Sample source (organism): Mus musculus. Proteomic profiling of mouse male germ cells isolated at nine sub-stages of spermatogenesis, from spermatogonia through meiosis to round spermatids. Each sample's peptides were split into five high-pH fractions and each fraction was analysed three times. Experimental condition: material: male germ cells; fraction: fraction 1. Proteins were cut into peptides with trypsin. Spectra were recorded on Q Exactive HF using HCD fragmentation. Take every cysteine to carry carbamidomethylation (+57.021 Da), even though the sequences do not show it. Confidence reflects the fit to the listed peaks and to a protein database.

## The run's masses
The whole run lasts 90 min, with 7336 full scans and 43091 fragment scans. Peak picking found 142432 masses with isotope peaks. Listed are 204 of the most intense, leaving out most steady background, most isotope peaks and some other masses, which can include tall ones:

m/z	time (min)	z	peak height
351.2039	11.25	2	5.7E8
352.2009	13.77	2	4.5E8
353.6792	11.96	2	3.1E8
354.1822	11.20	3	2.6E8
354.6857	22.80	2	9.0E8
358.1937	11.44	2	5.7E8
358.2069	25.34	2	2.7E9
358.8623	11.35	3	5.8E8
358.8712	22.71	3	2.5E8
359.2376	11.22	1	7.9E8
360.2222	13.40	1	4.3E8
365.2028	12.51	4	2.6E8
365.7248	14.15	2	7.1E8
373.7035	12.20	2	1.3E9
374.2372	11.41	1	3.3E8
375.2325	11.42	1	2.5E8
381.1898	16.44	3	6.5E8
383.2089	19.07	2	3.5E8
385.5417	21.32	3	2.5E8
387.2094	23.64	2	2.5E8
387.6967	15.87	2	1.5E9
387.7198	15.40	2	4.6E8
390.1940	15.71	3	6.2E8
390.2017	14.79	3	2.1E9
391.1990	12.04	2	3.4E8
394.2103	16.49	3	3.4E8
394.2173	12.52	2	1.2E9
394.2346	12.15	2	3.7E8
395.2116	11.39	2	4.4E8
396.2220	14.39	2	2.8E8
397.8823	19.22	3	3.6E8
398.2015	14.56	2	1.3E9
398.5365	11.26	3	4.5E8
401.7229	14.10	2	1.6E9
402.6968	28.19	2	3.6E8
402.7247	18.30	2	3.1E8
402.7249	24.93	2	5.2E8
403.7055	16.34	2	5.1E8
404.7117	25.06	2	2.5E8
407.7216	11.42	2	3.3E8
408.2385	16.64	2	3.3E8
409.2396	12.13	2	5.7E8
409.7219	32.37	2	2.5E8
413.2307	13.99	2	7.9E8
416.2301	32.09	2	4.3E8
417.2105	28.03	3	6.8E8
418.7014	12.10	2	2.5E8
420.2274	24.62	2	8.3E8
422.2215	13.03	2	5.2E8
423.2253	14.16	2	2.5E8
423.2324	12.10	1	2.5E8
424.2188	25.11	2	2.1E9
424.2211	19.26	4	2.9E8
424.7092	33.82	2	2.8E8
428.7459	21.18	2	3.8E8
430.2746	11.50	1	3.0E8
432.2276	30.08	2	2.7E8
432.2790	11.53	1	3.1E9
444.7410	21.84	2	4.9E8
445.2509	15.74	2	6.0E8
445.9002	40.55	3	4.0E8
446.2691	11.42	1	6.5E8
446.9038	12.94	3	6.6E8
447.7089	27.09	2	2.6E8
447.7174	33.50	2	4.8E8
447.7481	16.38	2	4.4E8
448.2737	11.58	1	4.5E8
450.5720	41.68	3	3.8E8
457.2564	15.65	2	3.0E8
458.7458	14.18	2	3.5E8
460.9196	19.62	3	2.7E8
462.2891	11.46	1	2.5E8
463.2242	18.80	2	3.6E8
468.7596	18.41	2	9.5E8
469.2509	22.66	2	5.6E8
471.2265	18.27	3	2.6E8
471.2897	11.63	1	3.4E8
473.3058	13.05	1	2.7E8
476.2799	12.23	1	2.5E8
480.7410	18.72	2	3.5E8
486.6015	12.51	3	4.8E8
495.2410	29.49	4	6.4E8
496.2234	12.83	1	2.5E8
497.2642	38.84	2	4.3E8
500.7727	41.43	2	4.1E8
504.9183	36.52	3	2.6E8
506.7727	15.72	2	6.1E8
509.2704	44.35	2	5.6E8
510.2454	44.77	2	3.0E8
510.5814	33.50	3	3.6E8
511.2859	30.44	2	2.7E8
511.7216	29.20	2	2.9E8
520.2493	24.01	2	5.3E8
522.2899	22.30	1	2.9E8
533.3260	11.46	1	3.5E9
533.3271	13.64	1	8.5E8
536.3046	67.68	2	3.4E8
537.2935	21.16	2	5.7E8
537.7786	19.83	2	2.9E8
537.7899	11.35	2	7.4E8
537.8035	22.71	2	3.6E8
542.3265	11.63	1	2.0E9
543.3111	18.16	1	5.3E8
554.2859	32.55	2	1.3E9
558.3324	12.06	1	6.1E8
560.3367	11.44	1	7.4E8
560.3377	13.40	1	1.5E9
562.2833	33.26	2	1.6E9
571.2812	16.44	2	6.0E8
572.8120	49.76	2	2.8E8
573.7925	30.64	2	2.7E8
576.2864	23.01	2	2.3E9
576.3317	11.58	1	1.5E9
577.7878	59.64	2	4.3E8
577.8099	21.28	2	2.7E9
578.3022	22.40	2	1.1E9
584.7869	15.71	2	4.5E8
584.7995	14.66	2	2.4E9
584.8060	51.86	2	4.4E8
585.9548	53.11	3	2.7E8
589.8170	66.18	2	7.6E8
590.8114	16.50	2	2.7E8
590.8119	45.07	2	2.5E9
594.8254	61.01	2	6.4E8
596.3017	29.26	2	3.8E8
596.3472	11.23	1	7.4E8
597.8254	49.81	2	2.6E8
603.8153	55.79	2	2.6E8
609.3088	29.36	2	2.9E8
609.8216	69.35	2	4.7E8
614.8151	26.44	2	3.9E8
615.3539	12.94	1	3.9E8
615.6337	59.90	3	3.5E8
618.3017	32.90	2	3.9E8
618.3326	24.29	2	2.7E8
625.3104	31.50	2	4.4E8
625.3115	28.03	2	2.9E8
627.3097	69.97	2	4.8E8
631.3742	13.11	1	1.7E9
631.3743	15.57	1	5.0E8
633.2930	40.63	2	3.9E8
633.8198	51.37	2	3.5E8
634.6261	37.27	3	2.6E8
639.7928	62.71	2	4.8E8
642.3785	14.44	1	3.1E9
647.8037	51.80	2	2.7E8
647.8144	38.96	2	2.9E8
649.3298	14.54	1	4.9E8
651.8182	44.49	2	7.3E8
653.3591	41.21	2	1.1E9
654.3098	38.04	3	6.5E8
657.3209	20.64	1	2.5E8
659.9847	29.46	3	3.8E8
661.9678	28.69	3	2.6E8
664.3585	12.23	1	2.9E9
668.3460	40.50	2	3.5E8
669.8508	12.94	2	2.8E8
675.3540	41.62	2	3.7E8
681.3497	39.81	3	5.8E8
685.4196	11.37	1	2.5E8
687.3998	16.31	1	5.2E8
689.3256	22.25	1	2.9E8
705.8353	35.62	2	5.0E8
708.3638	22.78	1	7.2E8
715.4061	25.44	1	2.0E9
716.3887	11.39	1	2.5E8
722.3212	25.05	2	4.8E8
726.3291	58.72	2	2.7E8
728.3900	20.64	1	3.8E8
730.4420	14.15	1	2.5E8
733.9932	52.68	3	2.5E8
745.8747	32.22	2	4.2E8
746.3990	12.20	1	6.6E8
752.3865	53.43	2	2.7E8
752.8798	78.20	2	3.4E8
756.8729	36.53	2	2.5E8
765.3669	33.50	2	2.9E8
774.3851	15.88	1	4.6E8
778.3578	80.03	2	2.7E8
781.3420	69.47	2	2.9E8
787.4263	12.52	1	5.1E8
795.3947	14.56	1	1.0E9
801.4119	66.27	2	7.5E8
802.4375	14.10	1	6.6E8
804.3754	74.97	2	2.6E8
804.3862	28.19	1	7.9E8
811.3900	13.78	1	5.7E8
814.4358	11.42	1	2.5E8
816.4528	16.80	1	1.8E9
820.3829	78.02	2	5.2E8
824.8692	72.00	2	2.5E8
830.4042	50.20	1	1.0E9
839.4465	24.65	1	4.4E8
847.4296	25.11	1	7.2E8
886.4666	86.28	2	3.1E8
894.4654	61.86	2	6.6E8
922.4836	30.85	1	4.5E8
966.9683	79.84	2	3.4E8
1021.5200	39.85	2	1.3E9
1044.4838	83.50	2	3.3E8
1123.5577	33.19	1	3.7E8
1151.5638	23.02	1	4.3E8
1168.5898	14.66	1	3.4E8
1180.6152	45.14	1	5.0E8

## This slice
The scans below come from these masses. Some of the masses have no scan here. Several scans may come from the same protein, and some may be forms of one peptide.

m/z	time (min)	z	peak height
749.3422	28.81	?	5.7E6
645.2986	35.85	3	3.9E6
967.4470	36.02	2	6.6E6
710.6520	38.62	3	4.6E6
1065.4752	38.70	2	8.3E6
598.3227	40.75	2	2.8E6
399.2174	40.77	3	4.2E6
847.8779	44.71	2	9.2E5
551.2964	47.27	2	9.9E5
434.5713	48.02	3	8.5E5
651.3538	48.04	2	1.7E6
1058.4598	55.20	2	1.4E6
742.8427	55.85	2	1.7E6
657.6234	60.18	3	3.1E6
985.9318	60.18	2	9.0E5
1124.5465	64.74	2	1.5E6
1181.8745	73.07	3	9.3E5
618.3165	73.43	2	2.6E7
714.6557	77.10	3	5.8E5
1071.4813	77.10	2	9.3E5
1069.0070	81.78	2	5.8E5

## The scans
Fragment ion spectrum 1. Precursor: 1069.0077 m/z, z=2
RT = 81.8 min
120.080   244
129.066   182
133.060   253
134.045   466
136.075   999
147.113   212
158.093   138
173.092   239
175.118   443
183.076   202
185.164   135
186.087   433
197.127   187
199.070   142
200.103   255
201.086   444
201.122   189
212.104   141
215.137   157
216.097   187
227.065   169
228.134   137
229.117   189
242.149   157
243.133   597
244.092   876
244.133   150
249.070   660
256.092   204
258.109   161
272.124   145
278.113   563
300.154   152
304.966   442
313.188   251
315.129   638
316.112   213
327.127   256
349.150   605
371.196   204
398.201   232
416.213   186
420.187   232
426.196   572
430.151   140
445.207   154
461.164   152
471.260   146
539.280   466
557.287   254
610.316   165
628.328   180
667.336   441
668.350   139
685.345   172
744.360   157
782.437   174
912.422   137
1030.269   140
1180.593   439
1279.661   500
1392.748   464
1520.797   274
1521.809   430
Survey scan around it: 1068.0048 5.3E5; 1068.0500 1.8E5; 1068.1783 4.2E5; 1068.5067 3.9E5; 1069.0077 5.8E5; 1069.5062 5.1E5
Identified fragments: 134.05 = y1 +D, 249.07 = y2 +D, 201.09 = b2 +EA, 258.11 = b3 +G, 557.29 = b6 +SVI, 628.33 = b7 +A, 685.35 = b8 +G, 183.08 = b2-H2O, 327.13 = b4-H2O, 426.20 = b5-H2O, 539.28 = b6-H2O, 610.32 = b7-H2O, 667.34 = b8-H2O, 1392.75 = b15-NH3, 173.09 = a2, 216.10 = internal AGS, 242.15 = internal IAG, 300.15 = internal GIE, 313.19 = internal AQL, 315.13 = internal NAE, 316.11 = internal AED, 349.15 = internal AYN, 420.19 = internal AYNA, 136.08 = imm Y
Proposed sequence: EAGSVIAGIEVAQLAYNAEDD via the M+2 peak - 85%
Protein: Sorting nexin-16 (Snx16, Q8C080)

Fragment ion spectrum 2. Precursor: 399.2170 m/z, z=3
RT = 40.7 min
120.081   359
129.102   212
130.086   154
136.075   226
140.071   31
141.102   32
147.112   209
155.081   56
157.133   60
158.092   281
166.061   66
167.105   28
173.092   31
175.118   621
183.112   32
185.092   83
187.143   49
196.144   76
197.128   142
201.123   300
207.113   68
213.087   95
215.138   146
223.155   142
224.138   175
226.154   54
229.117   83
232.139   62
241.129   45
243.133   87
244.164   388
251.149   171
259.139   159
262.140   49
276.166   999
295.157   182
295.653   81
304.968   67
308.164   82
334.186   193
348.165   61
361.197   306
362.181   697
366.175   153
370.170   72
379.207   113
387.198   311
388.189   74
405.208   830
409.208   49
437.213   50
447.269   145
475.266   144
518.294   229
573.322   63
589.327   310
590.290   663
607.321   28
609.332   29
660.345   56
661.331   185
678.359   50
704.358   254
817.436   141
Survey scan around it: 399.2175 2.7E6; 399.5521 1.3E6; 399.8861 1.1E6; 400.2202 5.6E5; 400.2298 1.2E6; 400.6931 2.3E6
Identified fragments: 175.12 = y1 +R, 276.17 = y2 +T, 405.21 = y3 +E, 518.29 = y4 +L, 589.33 = y5 +A, 704.36 = y6 +D, 817.44 = y7 +I, 379.21 = b3 +QLH, 607.32 = b5 +ID, 678.36 = b6 +A, 158.09 = y1-NH3, 259.14 = y2-NH3, 387.20 = y3-H2O, 388.19 = y3-NH3, 224.14 = b2-H2O, 361.20 = b3-H2O, 362.18 = b3-NH3, 475.27 = b4-NH3, 590.29 = b5-NH3, 295.16 = b5-H2O^2+, 295.65 = b5-NH3^2+, 660.35 = b6-H2O, 661.33 = b6-NH3, 201.12 = internal ID-CO, 215.14 = internal LE-CO, 223.16 = internal LH-CO, 229.12 = internal ID, 243.13 = internal LE, 251.15 = internal LH, 366.18 = internal HID, 437.21 = internal HIDA
Proposed sequence: QLHIDALETR - 99%
Protein: Sorting nexin-16 (Snx16, Q8C080)

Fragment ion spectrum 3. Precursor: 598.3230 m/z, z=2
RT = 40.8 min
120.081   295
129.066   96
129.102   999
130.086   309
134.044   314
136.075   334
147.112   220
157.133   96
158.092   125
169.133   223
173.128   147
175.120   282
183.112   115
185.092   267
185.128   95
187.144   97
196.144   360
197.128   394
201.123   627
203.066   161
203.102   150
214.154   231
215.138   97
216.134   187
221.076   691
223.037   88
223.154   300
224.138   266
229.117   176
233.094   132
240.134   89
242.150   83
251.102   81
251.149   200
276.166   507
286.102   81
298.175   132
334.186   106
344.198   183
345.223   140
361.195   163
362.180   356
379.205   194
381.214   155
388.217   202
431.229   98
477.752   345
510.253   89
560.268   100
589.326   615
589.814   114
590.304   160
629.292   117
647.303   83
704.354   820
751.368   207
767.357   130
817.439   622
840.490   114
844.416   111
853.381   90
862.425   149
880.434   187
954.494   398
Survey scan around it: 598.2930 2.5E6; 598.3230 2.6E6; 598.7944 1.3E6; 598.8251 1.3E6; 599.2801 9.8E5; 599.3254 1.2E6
Same neutral mass as scan 2, in a different charge state and at about the same time. The peaks in common include scan 2's b3, y1, y2, y5, y6 and y7.
Identified fragments: 175.12 = y1 +R, 276.17 = y2 +T, 589.33 = y5 +ALE, 704.35 = y6 +D, 817.44 = y7 +I, 954.49 = y8 +H, 477.75 = y8^2+, 242.15 = b2 +QL, 379.21 = b3 +H, 158.09 = y1-NH3, 224.14 = b2-H2O, 361.20 = b3-H2O, 362.18 = b3-NH3, 590.30 = b5-NH3, 214.15 = a2, 589.81 = precursor-NH3^2+
Proposed sequence: QLHIDALETR - 99%
Protein: Sorting nexin-16 (Snx16, Q8C080)

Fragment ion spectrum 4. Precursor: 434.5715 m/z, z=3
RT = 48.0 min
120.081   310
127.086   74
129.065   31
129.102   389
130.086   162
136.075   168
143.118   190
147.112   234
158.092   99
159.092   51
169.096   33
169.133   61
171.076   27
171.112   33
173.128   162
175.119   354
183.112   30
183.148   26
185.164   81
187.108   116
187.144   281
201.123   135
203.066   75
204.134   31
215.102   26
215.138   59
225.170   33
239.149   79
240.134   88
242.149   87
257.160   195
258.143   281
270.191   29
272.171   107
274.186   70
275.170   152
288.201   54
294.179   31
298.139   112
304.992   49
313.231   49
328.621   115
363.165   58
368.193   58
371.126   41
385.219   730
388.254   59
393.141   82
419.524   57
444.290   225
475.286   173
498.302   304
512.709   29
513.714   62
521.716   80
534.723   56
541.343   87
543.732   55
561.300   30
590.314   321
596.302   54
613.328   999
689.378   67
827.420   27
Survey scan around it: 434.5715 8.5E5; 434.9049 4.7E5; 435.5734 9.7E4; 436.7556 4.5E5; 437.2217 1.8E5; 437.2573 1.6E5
Identified fragments: 147.11 = y1 +K, 275.17 = y2 +Q, 388.25 = y3 +L, 475.29 = y4 +S, 590.31 = y5 +D, 689.38 = y6 +V, 270.19 = b2 +RL, 385.22 = b3 +D, 498.30 = b4 +L, 613.33 = b5 +D, 827.42 = b7 +VD, 129.10 = y1-H2O, 130.09 = y1-NH3, 257.16 = y2-H2O, 258.14 = y2-NH3, 127.09 = b2-NH3^2+, 368.19 = b3-NH3, 596.30 = b5-NH3, 173.13 = internal SL-CO, 183.11 = internal SL-H2O, 187.11 = internal DV-CO, 201.12 = internal SL, 203.07 = internal DS, 215.10 = internal DV, 242.15 = internal LQ
Proposed sequence: RLDLDVDSLQK - 99%
Protein: Centriolar coiled-coil protein of 110 kDa (Ccp110, Q7TSH4)

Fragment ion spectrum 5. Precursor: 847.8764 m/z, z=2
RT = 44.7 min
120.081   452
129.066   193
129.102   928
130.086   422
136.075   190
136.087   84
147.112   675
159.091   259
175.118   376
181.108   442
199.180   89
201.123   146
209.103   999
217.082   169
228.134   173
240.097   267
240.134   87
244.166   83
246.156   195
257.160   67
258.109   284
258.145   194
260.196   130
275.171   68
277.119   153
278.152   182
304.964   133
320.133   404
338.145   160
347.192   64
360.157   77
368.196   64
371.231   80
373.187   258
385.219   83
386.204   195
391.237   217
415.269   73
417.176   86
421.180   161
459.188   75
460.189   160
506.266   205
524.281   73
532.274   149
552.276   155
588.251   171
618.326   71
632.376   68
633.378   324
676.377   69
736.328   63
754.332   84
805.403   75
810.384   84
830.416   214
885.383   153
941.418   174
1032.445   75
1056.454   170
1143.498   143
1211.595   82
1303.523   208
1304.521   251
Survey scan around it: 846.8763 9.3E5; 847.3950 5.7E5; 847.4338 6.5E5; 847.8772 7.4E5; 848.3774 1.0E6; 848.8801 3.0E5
Identified fragments: 147.11 = y1 +K, 275.17 = y2 +Q, 532.27 = y4 +EQ, 810.38 = y6 +FM, 941.42 = y7 +M, 1056.45 = y8 +N[+0.9840], 1143.50 = y9 +S, 209.10 = b2 +HA, 338.15 = b3 +E, 552.28 = b5 +TL, 754.33 = b7 +SN[+0.9840], 885.38 = b8 +M, 1032.45 = b9 +F, 129.10 = y1-H2O, 130.09 = y1-NH3, 257.16 = y2-H2O, 258.15 = y2-NH3, 385.22 = y3-H2O, 386.20 = y3-NH3, 320.13 = b3-H2O, 421.18 = b4-H2O, 736.33 = b7-H2O, 181.11 = a2, 524.28 = a5, 201.12 = internal LS, 240.10 = internal EQ-H2O, 258.11 = internal EQ, 120.08 = imm F
Proposed sequence: HAETLSN[+0.9840]MFMEQQK - 99%
Protein: X-linked lymphocyte-regulated protein 3B (Xlr3b, Q6P205) (or a close relative)

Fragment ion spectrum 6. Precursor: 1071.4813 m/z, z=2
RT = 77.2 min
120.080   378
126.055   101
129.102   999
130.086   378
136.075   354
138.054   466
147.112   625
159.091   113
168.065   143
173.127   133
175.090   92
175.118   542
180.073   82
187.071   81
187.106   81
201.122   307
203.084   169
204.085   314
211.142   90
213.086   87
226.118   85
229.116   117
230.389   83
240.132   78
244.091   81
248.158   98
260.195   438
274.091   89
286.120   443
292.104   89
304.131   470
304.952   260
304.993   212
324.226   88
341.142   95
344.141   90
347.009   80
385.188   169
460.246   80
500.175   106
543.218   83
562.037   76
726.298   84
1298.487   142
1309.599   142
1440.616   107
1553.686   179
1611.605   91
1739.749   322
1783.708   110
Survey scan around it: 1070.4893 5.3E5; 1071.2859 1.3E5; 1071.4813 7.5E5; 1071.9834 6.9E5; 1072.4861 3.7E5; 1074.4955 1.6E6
Identified fragments: 147.11 = y1 +K, 260.20 = y2 +L, 1553.69 = y14, 1739.75 = y15 +W, 203.08 = b2 +MA, 304.13 = b3 +T, 1298.49 = b11, 1783.71 = b16, 129.10 = y1-H2O, 130.09 = y1-NH3, 286.12 = b3-H2O, 385.19 = b4-H2O, 175.09 = a2, 159.09 = imm W
Proposed sequence: MATVWDEAEQDGIGEEVLK + a sodium ion in place of a proton (+21.982 Da) (site open) - 90%
Protein: 26S proteasome regulatory subunit 6A (Psmc3, O88685)

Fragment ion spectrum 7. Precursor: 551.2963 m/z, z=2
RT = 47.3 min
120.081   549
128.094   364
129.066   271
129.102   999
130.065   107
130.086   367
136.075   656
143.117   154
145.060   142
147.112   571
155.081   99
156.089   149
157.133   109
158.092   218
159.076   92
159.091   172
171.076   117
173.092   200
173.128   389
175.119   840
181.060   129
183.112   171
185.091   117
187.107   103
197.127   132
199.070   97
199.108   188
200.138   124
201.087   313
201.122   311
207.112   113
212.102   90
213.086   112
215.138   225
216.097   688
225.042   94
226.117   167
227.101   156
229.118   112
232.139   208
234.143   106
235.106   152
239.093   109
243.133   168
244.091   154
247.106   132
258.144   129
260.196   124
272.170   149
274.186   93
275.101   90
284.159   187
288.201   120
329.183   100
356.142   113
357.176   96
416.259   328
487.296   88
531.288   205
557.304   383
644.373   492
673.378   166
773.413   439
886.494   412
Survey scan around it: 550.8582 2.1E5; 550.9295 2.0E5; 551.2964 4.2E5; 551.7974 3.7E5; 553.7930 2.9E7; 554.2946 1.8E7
Identified fragments: 175.12 = y1 +R, 288.20 = y2 +L, 416.26 = y3 +Q, 531.29 = y4 +D, 644.37 = y5 +I, 773.41 = y6 +E, 886.49 = y7 +L, 216.10 = b2 +TN, 329.18 = b3 +L, 158.09 = y1-NH3, 199.07 = b2-NH3, 357.18 = internal NLE
Proposed sequence: TNLEIDQLR - 99%
Protein: Progesterone immunomodulatory binding factor 1 (Pibf1, E9Q6K3)

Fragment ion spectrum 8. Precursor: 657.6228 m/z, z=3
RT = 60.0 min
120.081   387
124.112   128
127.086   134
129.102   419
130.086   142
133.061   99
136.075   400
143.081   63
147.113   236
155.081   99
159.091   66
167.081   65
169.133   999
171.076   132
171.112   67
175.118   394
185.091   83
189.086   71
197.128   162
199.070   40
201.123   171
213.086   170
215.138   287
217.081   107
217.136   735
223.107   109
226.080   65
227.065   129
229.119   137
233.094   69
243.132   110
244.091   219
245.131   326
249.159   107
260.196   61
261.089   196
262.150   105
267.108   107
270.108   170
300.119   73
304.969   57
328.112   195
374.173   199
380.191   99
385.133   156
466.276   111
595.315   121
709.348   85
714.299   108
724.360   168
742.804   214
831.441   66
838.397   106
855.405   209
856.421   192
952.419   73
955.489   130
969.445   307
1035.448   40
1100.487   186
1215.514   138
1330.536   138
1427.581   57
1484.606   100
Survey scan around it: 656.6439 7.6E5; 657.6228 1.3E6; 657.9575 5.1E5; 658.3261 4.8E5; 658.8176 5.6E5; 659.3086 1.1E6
Identified fragments: 175.12 = y1 +R, 466.28 = y3 +YK, 595.32 = y4 +E, 724.36 = y5 +E, 855.41 = y6 +M, 969.45 = y7 +N, 1100.49 = y8 +M, 1215.51 = y9 +D, 1330.54 = y10 +D, 1427.58 = y11 +P, 714.30 = y11^2+, 1484.61 = y12 +G, 742.80 = y12^2+, 245.13 = b2 +LM, 374.17 = b3 +E, 952.42 = y7-NH3, 217.14 = a2, 270.11 = internal GPD, 328.11 = internal PDD, 385.13 = internal GPDD, 136.08 = imm Y
Proposed sequence: LMEIGPDDMNMEEYKR - 99%
Protein: Ubiquitin carboxyl-terminal hydrolase 28 (Usp28, Q5I043)

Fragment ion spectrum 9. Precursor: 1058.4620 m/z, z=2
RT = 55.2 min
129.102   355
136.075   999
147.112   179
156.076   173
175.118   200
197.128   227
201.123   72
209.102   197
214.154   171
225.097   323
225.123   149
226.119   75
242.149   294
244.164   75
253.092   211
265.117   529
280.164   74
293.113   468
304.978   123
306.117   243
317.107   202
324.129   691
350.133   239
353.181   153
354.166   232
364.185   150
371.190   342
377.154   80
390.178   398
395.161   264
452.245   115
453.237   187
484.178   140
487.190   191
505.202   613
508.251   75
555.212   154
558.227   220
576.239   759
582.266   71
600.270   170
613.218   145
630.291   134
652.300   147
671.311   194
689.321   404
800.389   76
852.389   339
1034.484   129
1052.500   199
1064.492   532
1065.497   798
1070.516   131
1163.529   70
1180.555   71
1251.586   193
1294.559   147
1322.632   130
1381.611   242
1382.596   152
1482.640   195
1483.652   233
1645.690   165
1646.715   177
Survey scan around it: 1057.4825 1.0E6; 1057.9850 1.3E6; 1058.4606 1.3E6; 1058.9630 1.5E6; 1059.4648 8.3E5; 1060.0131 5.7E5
Identified fragments: 390.18 = y3 +HAY, 505.20 = y4 +N[+0.9840], 576.24 = y5 +A, 689.32 = y6 +I, 852.39 = y7 +Y, 1052.50 = y9 +SL, 1180.56 = y10 +Q, 1251.59 = y11 +A, 1322.63 = y12 +A, 293.11 = b2 +YE, 350.13 = b3 +G, 487.19 = y4-H2O, 1034.48 = y9-H2O, 1163.53 = y10-NH3, 582.27 = y10-NH3^2+, 265.12 = a2, 317.11 = internal GSGD, 324.13 = internal AN[+0.9840]H, 364.19 = internal SLY, 136.08 = imm Y
Proposed sequence: YEGSGDGGAAAQSLYIAN[+0.9840]HAY - 99%
Protein: Fructose-bisphosphate aldolase C (Aldoc, P05063)

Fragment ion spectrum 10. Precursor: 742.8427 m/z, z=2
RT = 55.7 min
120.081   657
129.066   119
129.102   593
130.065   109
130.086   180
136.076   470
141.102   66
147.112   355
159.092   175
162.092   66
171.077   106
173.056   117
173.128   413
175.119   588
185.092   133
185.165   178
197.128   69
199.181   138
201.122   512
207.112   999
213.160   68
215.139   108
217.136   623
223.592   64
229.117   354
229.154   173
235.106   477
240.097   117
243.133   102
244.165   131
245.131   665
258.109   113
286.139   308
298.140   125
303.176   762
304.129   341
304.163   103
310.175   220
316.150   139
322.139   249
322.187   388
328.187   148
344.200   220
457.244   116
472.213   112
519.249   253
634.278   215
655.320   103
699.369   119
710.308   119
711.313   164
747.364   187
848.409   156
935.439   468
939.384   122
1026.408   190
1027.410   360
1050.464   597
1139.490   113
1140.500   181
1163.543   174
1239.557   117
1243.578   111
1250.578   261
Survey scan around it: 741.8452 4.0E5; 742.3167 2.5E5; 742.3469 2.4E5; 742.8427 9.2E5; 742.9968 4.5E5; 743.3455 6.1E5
Identified fragments: 175.12 = y1 +R, 303.18 = y2 +Q, 519.25 = y4 +TD, 634.28 = y5 +D, 747.36 = y6 +L, 848.41 = y7 +T, 935.44 = y8 +S, 1050.46 = y9 +D, 1163.54 = y10 +L, 1250.58 = y11 +S, 235.11 = b2 +SF, 322.14 = b3 +S, 304.13 = b3-H2O, 207.11 = a2, 298.14 = internal SLD-H2O, 316.15 = internal SLD, 120.08 = imm F
Proposed sequence: SFSLDSTLDTDQR - 99%
Protein: Zinc finger protein 655 (Znf655, Q9CZP3)

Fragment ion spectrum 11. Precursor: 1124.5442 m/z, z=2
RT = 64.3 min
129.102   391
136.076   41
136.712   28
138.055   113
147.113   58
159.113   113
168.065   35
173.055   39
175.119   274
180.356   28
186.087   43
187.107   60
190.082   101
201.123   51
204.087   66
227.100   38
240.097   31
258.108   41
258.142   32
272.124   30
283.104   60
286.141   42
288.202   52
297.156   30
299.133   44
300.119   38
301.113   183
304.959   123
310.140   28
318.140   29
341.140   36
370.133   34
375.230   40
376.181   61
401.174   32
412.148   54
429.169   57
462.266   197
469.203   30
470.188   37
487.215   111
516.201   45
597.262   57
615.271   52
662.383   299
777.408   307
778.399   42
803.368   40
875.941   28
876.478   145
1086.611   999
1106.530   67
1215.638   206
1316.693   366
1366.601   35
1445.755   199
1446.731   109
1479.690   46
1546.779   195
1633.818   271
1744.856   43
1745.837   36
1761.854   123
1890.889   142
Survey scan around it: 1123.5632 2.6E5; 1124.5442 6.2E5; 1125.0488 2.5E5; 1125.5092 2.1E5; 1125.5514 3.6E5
Identified fragments: 175.12 = y1 +R, 288.20 = y2 +I, 375.23 = y3 +S, 462.27 = y4 +S, 662.38 = y6 +TV, 777.41 = y7 +D, 876.48 = y8 +V, 1086.61 = y10 +PL, 1215.64 = y11 +E, 1316.69 = y12 +T, 1445.76 = y13 +E, 1546.78 = y14 +T, 1633.82 = y15 +S, 1761.85 = y16 +Q, 187.11 = b2 +SV, 487.22 = b5 +N[+0.9840]GQ, 615.27 = b6 +Q, 1744.86 = y16-NH3, 341.14 = b4-H2O, 469.20 = b5-H2O, 470.19 = b5-NH3, 597.26 = b6-H2O, 159.11 = a2, 173.06 = internal N[+0.9840]G, 186.09 = internal GQ, 201.12 = internal TV, 227.10 = internal EP, 272.12 = internal VN[+0.9840]G, 301.11 = internal N[+0.9840]GQ, 401.17 = internal GQQS, 429.17 = internal N[+0.9840]GQQ
Proposed sequence: SVN[+0.9840]GQQSTETEPLVDTVSSIR - 98%
Protein: Telomeric repeat-binding factor 1 (Terf1, P70371)

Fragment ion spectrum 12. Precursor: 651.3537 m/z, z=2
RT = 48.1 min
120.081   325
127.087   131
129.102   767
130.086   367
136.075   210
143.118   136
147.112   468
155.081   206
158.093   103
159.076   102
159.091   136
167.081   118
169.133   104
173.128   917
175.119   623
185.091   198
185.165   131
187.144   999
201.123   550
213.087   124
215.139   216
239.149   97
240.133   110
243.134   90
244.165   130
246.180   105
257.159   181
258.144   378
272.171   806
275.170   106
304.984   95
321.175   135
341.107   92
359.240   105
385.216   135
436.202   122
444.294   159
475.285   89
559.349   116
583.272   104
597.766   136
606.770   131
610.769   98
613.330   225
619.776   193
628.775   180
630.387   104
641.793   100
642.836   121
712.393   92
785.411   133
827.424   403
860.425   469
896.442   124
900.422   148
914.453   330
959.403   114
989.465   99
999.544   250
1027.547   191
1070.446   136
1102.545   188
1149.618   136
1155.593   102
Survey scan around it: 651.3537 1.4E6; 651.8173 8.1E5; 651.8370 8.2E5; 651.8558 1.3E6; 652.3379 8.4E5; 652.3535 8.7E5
Same neutral mass as scan 4, at another charge and at about the same time. Recurring here: that scan's b3, b5, b7, y1, y2 and y4.
Identified fragments: 147.11 = y1 +K, 275.17 = y2 +Q, 475.29 = y4 +SL, 385.22 = b3 +RLD, 613.33 = b5 +LD, 712.39 = b6 +V, 827.42 = b7 +D, 914.45 = b8 +S, 1027.55 = b9 +L, 1155.59 = b10 +Q, 129.10 = y1-H2O, 130.09 = y1-NH3, 257.16 = y2-H2O, 258.14 = y2-NH3, 896.44 = b8-H2O, 999.54 = a9, 642.84 = precursor-NH3^2+
Proposed sequence: RLDLDVDSLQK - 99%
Protein: Centriolar coiled-coil protein of 110 kDa (Ccp110, Q7TSH4)

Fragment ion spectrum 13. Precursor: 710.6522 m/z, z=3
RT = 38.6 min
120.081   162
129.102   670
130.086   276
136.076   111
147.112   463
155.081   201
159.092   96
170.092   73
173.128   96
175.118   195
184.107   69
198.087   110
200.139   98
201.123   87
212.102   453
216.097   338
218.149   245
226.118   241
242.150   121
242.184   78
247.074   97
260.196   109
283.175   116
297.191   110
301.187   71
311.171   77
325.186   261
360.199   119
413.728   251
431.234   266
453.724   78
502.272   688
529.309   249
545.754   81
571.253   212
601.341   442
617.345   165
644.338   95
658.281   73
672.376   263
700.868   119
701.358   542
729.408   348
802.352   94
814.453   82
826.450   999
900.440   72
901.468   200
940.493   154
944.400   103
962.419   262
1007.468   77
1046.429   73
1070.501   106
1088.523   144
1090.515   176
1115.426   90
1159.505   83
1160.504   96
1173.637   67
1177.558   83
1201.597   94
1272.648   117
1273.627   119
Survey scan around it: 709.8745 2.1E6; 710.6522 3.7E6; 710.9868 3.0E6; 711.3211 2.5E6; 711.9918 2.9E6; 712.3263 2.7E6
Identified fragments: 175.12 = y1 +R, 360.20 = y3 +AN, 431.23 = y4 +A, 502.27 = y5 +A, 601.34 = y6 +V, 672.38 = y7 +A, 826.45 = y9 +PG, 413.73 = y9^2+, 940.49 = y10 +N, 247.07 = b2 +MD, 571.25 = b5 +PNL, 658.28 = b6 +S, 226.12 = internal PGA, 242.15 = internal AVA, 325.19 = internal PNL
Proposed sequence: MDPNLSSDDSQNPGAVAAANR - 99%
Protein: X-linked lymphocyte-regulated protein 3B (Xlr3b, Q6P205) (or a close relative)
Likely co-fragmented peptide: GGTLKDDDWGNIK, charge 2, m/z 709.85; its peaks: 147.11 = y1, 216.10 = b3, 260.20 = y2, 802.35 = b8, 962.42 = y8, 1090.52 = y9, 1159.51 = b11

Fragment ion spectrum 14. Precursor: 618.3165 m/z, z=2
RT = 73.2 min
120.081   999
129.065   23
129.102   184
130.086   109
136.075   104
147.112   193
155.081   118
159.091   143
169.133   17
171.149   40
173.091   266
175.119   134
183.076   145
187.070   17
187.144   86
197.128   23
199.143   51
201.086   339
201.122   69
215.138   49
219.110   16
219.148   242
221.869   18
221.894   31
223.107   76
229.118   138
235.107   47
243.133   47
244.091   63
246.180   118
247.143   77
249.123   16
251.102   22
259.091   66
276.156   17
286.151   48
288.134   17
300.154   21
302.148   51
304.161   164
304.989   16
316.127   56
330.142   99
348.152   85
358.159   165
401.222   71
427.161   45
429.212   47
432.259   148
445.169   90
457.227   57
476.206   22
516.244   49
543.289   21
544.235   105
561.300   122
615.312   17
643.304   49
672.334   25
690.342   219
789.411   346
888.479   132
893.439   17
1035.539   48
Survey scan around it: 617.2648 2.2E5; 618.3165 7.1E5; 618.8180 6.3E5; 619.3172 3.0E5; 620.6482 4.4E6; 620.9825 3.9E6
Identified fragments: 147.11 = y1 +K, 246.18 = y2 +V, 432.26 = y3 +W, 561.30 = y4 +E, 690.34 = y5 +E, 789.41 = y6 +V, 888.48 = y7 +V, 1035.54 = y8 +F, 201.09 = b2 +EA, 348.15 = b3 +F, 129.10 = y1-H2O, 130.09 = y1-NH3, 543.29 = y4-H2O, 672.33 = y5-H2O, 183.08 = b2-H2O, 330.14 = b3-H2O, 429.21 = b4-H2O, 173.09 = a2, 171.15 = internal VV-CO, 199.14 = internal VV, 201.12 = internal VE-CO, 219.11 = internal AF, 219.15 = internal FV-CO, 229.12 = internal VE, 247.14 = internal FV, 259.09 = internal EE, 286.15 = internal WV, 288.13 = internal EW-CO, 316.13 = internal EW, 358.16 = internal VEE, 427.16 = internal EEW-H2O, 445.17 = internal EEW, 457.23 = internal VVEE, 544.24 = internal VEEW, 120.08 = imm F, 159.09 = imm W
Proposed sequence: EAFVVEEWVK - 99%
Protein: Coatomer subunit beta' (Copb2, O55029)

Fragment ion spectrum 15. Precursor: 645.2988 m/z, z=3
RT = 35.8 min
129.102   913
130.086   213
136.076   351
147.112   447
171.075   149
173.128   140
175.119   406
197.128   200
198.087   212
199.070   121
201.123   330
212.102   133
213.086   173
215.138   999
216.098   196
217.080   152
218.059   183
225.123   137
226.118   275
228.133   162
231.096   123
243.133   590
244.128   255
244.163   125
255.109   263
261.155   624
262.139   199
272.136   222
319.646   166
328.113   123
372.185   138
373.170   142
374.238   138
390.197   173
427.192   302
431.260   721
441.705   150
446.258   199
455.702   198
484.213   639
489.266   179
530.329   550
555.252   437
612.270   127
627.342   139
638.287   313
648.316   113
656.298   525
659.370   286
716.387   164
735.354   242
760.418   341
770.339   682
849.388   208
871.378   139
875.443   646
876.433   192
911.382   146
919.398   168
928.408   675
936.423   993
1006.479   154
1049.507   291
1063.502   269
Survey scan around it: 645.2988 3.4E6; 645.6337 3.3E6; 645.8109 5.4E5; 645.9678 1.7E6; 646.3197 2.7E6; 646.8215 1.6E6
Identified fragments: 147.11 = y1 +K, 261.16 = y2 +N, 374.24 = y3 +L, 431.26 = y4 +G, 530.33 = y5 +V, 659.37 = y6 +E, 760.42 = y7 +T, 875.44 = y8 +D, 1006.48 = y9 +M, 1063.50 = y10 +G, 272.14 = b2 +DR, 484.21 = b4 +PD, 555.25 = b5 +A, 656.30 = b6 +T, 770.34 = b7 +N, 928.41 = b9 +TG, 129.10 = y1-H2O, 130.09 = y1-NH3, 244.13 = y2-NH3, 255.11 = b2-NH3, 638.29 = b6-H2O, 319.65 = b6-H2O^2+, 427.19 = b8-H2O^2+, 911.38 = b9-NH3, 455.70 = b9-H2O^2+, 198.09 = internal TN-H2O, 199.07 = internal DT-H2O, 213.09 = internal PD, 216.10 = internal TN, 217.08 = internal DT, 228.13 = internal LN, 231.10 = internal TE
Proposed sequence: DRPDATNTGMDTEVGLNK - 99%
Protein: Telomeric repeat-binding factor 1 (Terf1, P70371)

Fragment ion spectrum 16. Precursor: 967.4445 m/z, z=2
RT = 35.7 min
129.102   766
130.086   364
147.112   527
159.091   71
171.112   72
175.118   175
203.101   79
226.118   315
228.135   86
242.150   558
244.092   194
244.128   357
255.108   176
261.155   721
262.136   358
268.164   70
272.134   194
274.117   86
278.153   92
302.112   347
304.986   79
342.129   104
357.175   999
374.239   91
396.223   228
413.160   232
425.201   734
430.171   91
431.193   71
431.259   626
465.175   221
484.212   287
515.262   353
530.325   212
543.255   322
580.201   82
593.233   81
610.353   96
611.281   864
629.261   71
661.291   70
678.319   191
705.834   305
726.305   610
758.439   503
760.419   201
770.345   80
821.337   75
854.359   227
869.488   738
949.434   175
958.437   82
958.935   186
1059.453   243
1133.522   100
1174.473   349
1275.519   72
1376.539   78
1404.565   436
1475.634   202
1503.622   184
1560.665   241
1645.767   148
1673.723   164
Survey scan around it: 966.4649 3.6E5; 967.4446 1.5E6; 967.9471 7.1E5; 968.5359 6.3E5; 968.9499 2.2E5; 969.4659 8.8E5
Same neutral mass as scan 15, in a different charge state and at about the same time. Recurring here: that scan's b4, b7, y1, y2, y3, y4, y5 and y7.
Identified fragments: 147.11 = y1 +K, 261.16 = y2 +N, 374.24 = y3 +L, 431.26 = y4 +G, 530.33 = y5 +V, 760.42 = y7 +TE, 272.13 = b2 +DR, 484.21 = b4 +PD, 770.35 = b7 +ATN, 1059.45 = b10 +TGM, 1174.47 = b11 +D, 1275.52 = b12 +T, 1404.57 = b13 +E, 1503.62 = b14 +V, 1560.67 = b15 +G, 1673.72 = b16 +L, 129.10 = y1-H2O, 130.09 = y1-NH3, 244.13 = y2-NH3, 255.11 = b2-NH3, 854.36 = b8-NH3, 629.26 = b12-H2O^2+, 1475.63 = a14, 958.44 = precursor-H2O^2+, 958.94 = precursor-NH3^2+
Proposed sequence: DRPDATNTGMDTEVGLNK - 99%
Protein: Telomeric repeat-binding factor 1 (Terf1, P70371)

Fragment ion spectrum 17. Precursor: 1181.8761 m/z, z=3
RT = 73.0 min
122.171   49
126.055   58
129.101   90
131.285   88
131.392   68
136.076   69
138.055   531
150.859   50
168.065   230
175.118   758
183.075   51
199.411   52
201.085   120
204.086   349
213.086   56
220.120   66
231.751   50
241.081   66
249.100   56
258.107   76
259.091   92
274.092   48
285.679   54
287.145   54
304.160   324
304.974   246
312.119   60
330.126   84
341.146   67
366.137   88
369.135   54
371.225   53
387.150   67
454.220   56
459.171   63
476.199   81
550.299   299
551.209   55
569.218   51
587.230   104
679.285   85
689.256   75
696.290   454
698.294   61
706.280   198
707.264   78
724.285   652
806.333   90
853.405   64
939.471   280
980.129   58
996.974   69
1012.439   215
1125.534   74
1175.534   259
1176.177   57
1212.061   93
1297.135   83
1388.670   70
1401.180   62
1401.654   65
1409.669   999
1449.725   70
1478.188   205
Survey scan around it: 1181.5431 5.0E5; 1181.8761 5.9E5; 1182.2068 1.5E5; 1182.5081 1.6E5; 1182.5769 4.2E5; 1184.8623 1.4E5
Identified fragments: 175.12 = y1 +R, 304.16 = y2 +E, 1012.44 = y8, 1125.53 = y9 +L, 939.47 = y16^2+, 996.97 = y17^2+ +D, 1409.67 = y24^2+, 1478.19 = y25^2+ +H, 201.09 = b2 +EA, 330.13 = b3 +E, 459.17 = b4 +E, 587.23 = b5 +Q, 724.29 = b6 +H, 183.08 = b2-H2O, 312.12 = b3-H2O, 569.22 = b5-H2O, 706.28 = b6-H2O, 707.26 = b6-NH3, 696.29 = a6, 1175.53 = precursor-NH3^3+, 241.08 = internal EE-H2O, 258.11 = internal EQ, 259.09 = internal EE, 387.15 = internal EEQ, 136.08 = imm Y
Proposed sequence: EAEEQHPEAVNWEDRPSTPTILGYEVMEER via the M+2 peak - 90%
Protein: Sorting nexin-16 (Snx16, Q8C080)

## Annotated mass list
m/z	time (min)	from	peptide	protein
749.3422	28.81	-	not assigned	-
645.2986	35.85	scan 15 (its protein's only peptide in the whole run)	DRPDATNTGMDTEVGLNK	Terf1 (rests on one peptide)
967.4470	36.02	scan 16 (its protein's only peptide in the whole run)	DRPDATNTGMDTEVGLNK	Terf1 (rests on one peptide)
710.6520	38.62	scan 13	MDPNLSSDDSQNPGAVAAANR	Xlr3b (or a close relative)
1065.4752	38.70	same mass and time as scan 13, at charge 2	MDPNLSSDDSQNPGAVAAANR	Xlr3b (or a close relative)
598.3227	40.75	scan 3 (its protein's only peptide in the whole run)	QLHIDALETR	Snx16 (rests on one peptide)
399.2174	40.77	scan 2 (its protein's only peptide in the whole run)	QLHIDALETR	Snx16 (rests on one peptide)
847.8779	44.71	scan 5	HAETLSN[+0.9840]MFMEQQK	Xlr3b (or a close relative)
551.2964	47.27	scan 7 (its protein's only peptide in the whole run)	TNLEIDQLR	Pibf1 (rests on one peptide)
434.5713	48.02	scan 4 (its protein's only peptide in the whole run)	RLDLDVDSLQK	Ccp110 (rests on one peptide)
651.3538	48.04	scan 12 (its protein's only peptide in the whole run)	RLDLDVDSLQK	Ccp110 (rests on one peptide)
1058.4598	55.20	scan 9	YEGSGDGGAAAQSLYIAN[+0.9840]HAY	Aldoc
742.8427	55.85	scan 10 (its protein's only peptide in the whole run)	SFSLDSTLDTDQR	Znf655 (rests on one peptide)
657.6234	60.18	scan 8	LMEIGPDDMNMEEYKR	Usp28
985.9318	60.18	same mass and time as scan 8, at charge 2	LMEIGPDDMNMEEYKR	Usp28
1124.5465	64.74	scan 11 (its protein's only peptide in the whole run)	SVN[+0.9840]GQQSTETEPLVDTVSSIR	Terf1 (rests on one peptide)
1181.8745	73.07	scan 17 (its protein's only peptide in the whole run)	EAEEQHPEAVNWEDRPSTPTILGYEVMEER via the M+2 peak	Snx16 (rests on one peptide)
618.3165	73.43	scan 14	EAFVVEEWVK	Copb2
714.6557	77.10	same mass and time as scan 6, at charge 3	MATVWDEAEQDGIGEEVLK + a sodium ion in place of a proton (+21.982 Da) (site open)	Psmc3
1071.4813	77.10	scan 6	MATVWDEAEQDGIGEEVLK with a sodium ion in place of a proton (+21.982 Da) (unlocalised)	Psmc3
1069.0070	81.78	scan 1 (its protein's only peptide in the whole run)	EAGSVIAGIEVAQLAYNAEDD via the M+2 peak	Snx16 (rests on one peptide)

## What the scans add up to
- Scans 1, 2, 3 and 17: 3 peptides of Sorting nexin-16 (Snx16, Q8C080). These scans cover residues 92-121, 262-271 and 324-344 of its 344 residues.
- Scans 5 and 13: 2 peptides of X-linked lymphocyte-regulated protein 3B (Xlr3b, Q6P205). These scans cover residues 18-38 and 138-151 of its 226 residues. Each could also come from a close relative.
- Scans 11, 15 and 16: 2 peptides of Telomeric repeat-binding factor 1 (Terf1, P70371). These scans cover residues 263-280 and 283-303 of its 421 residues.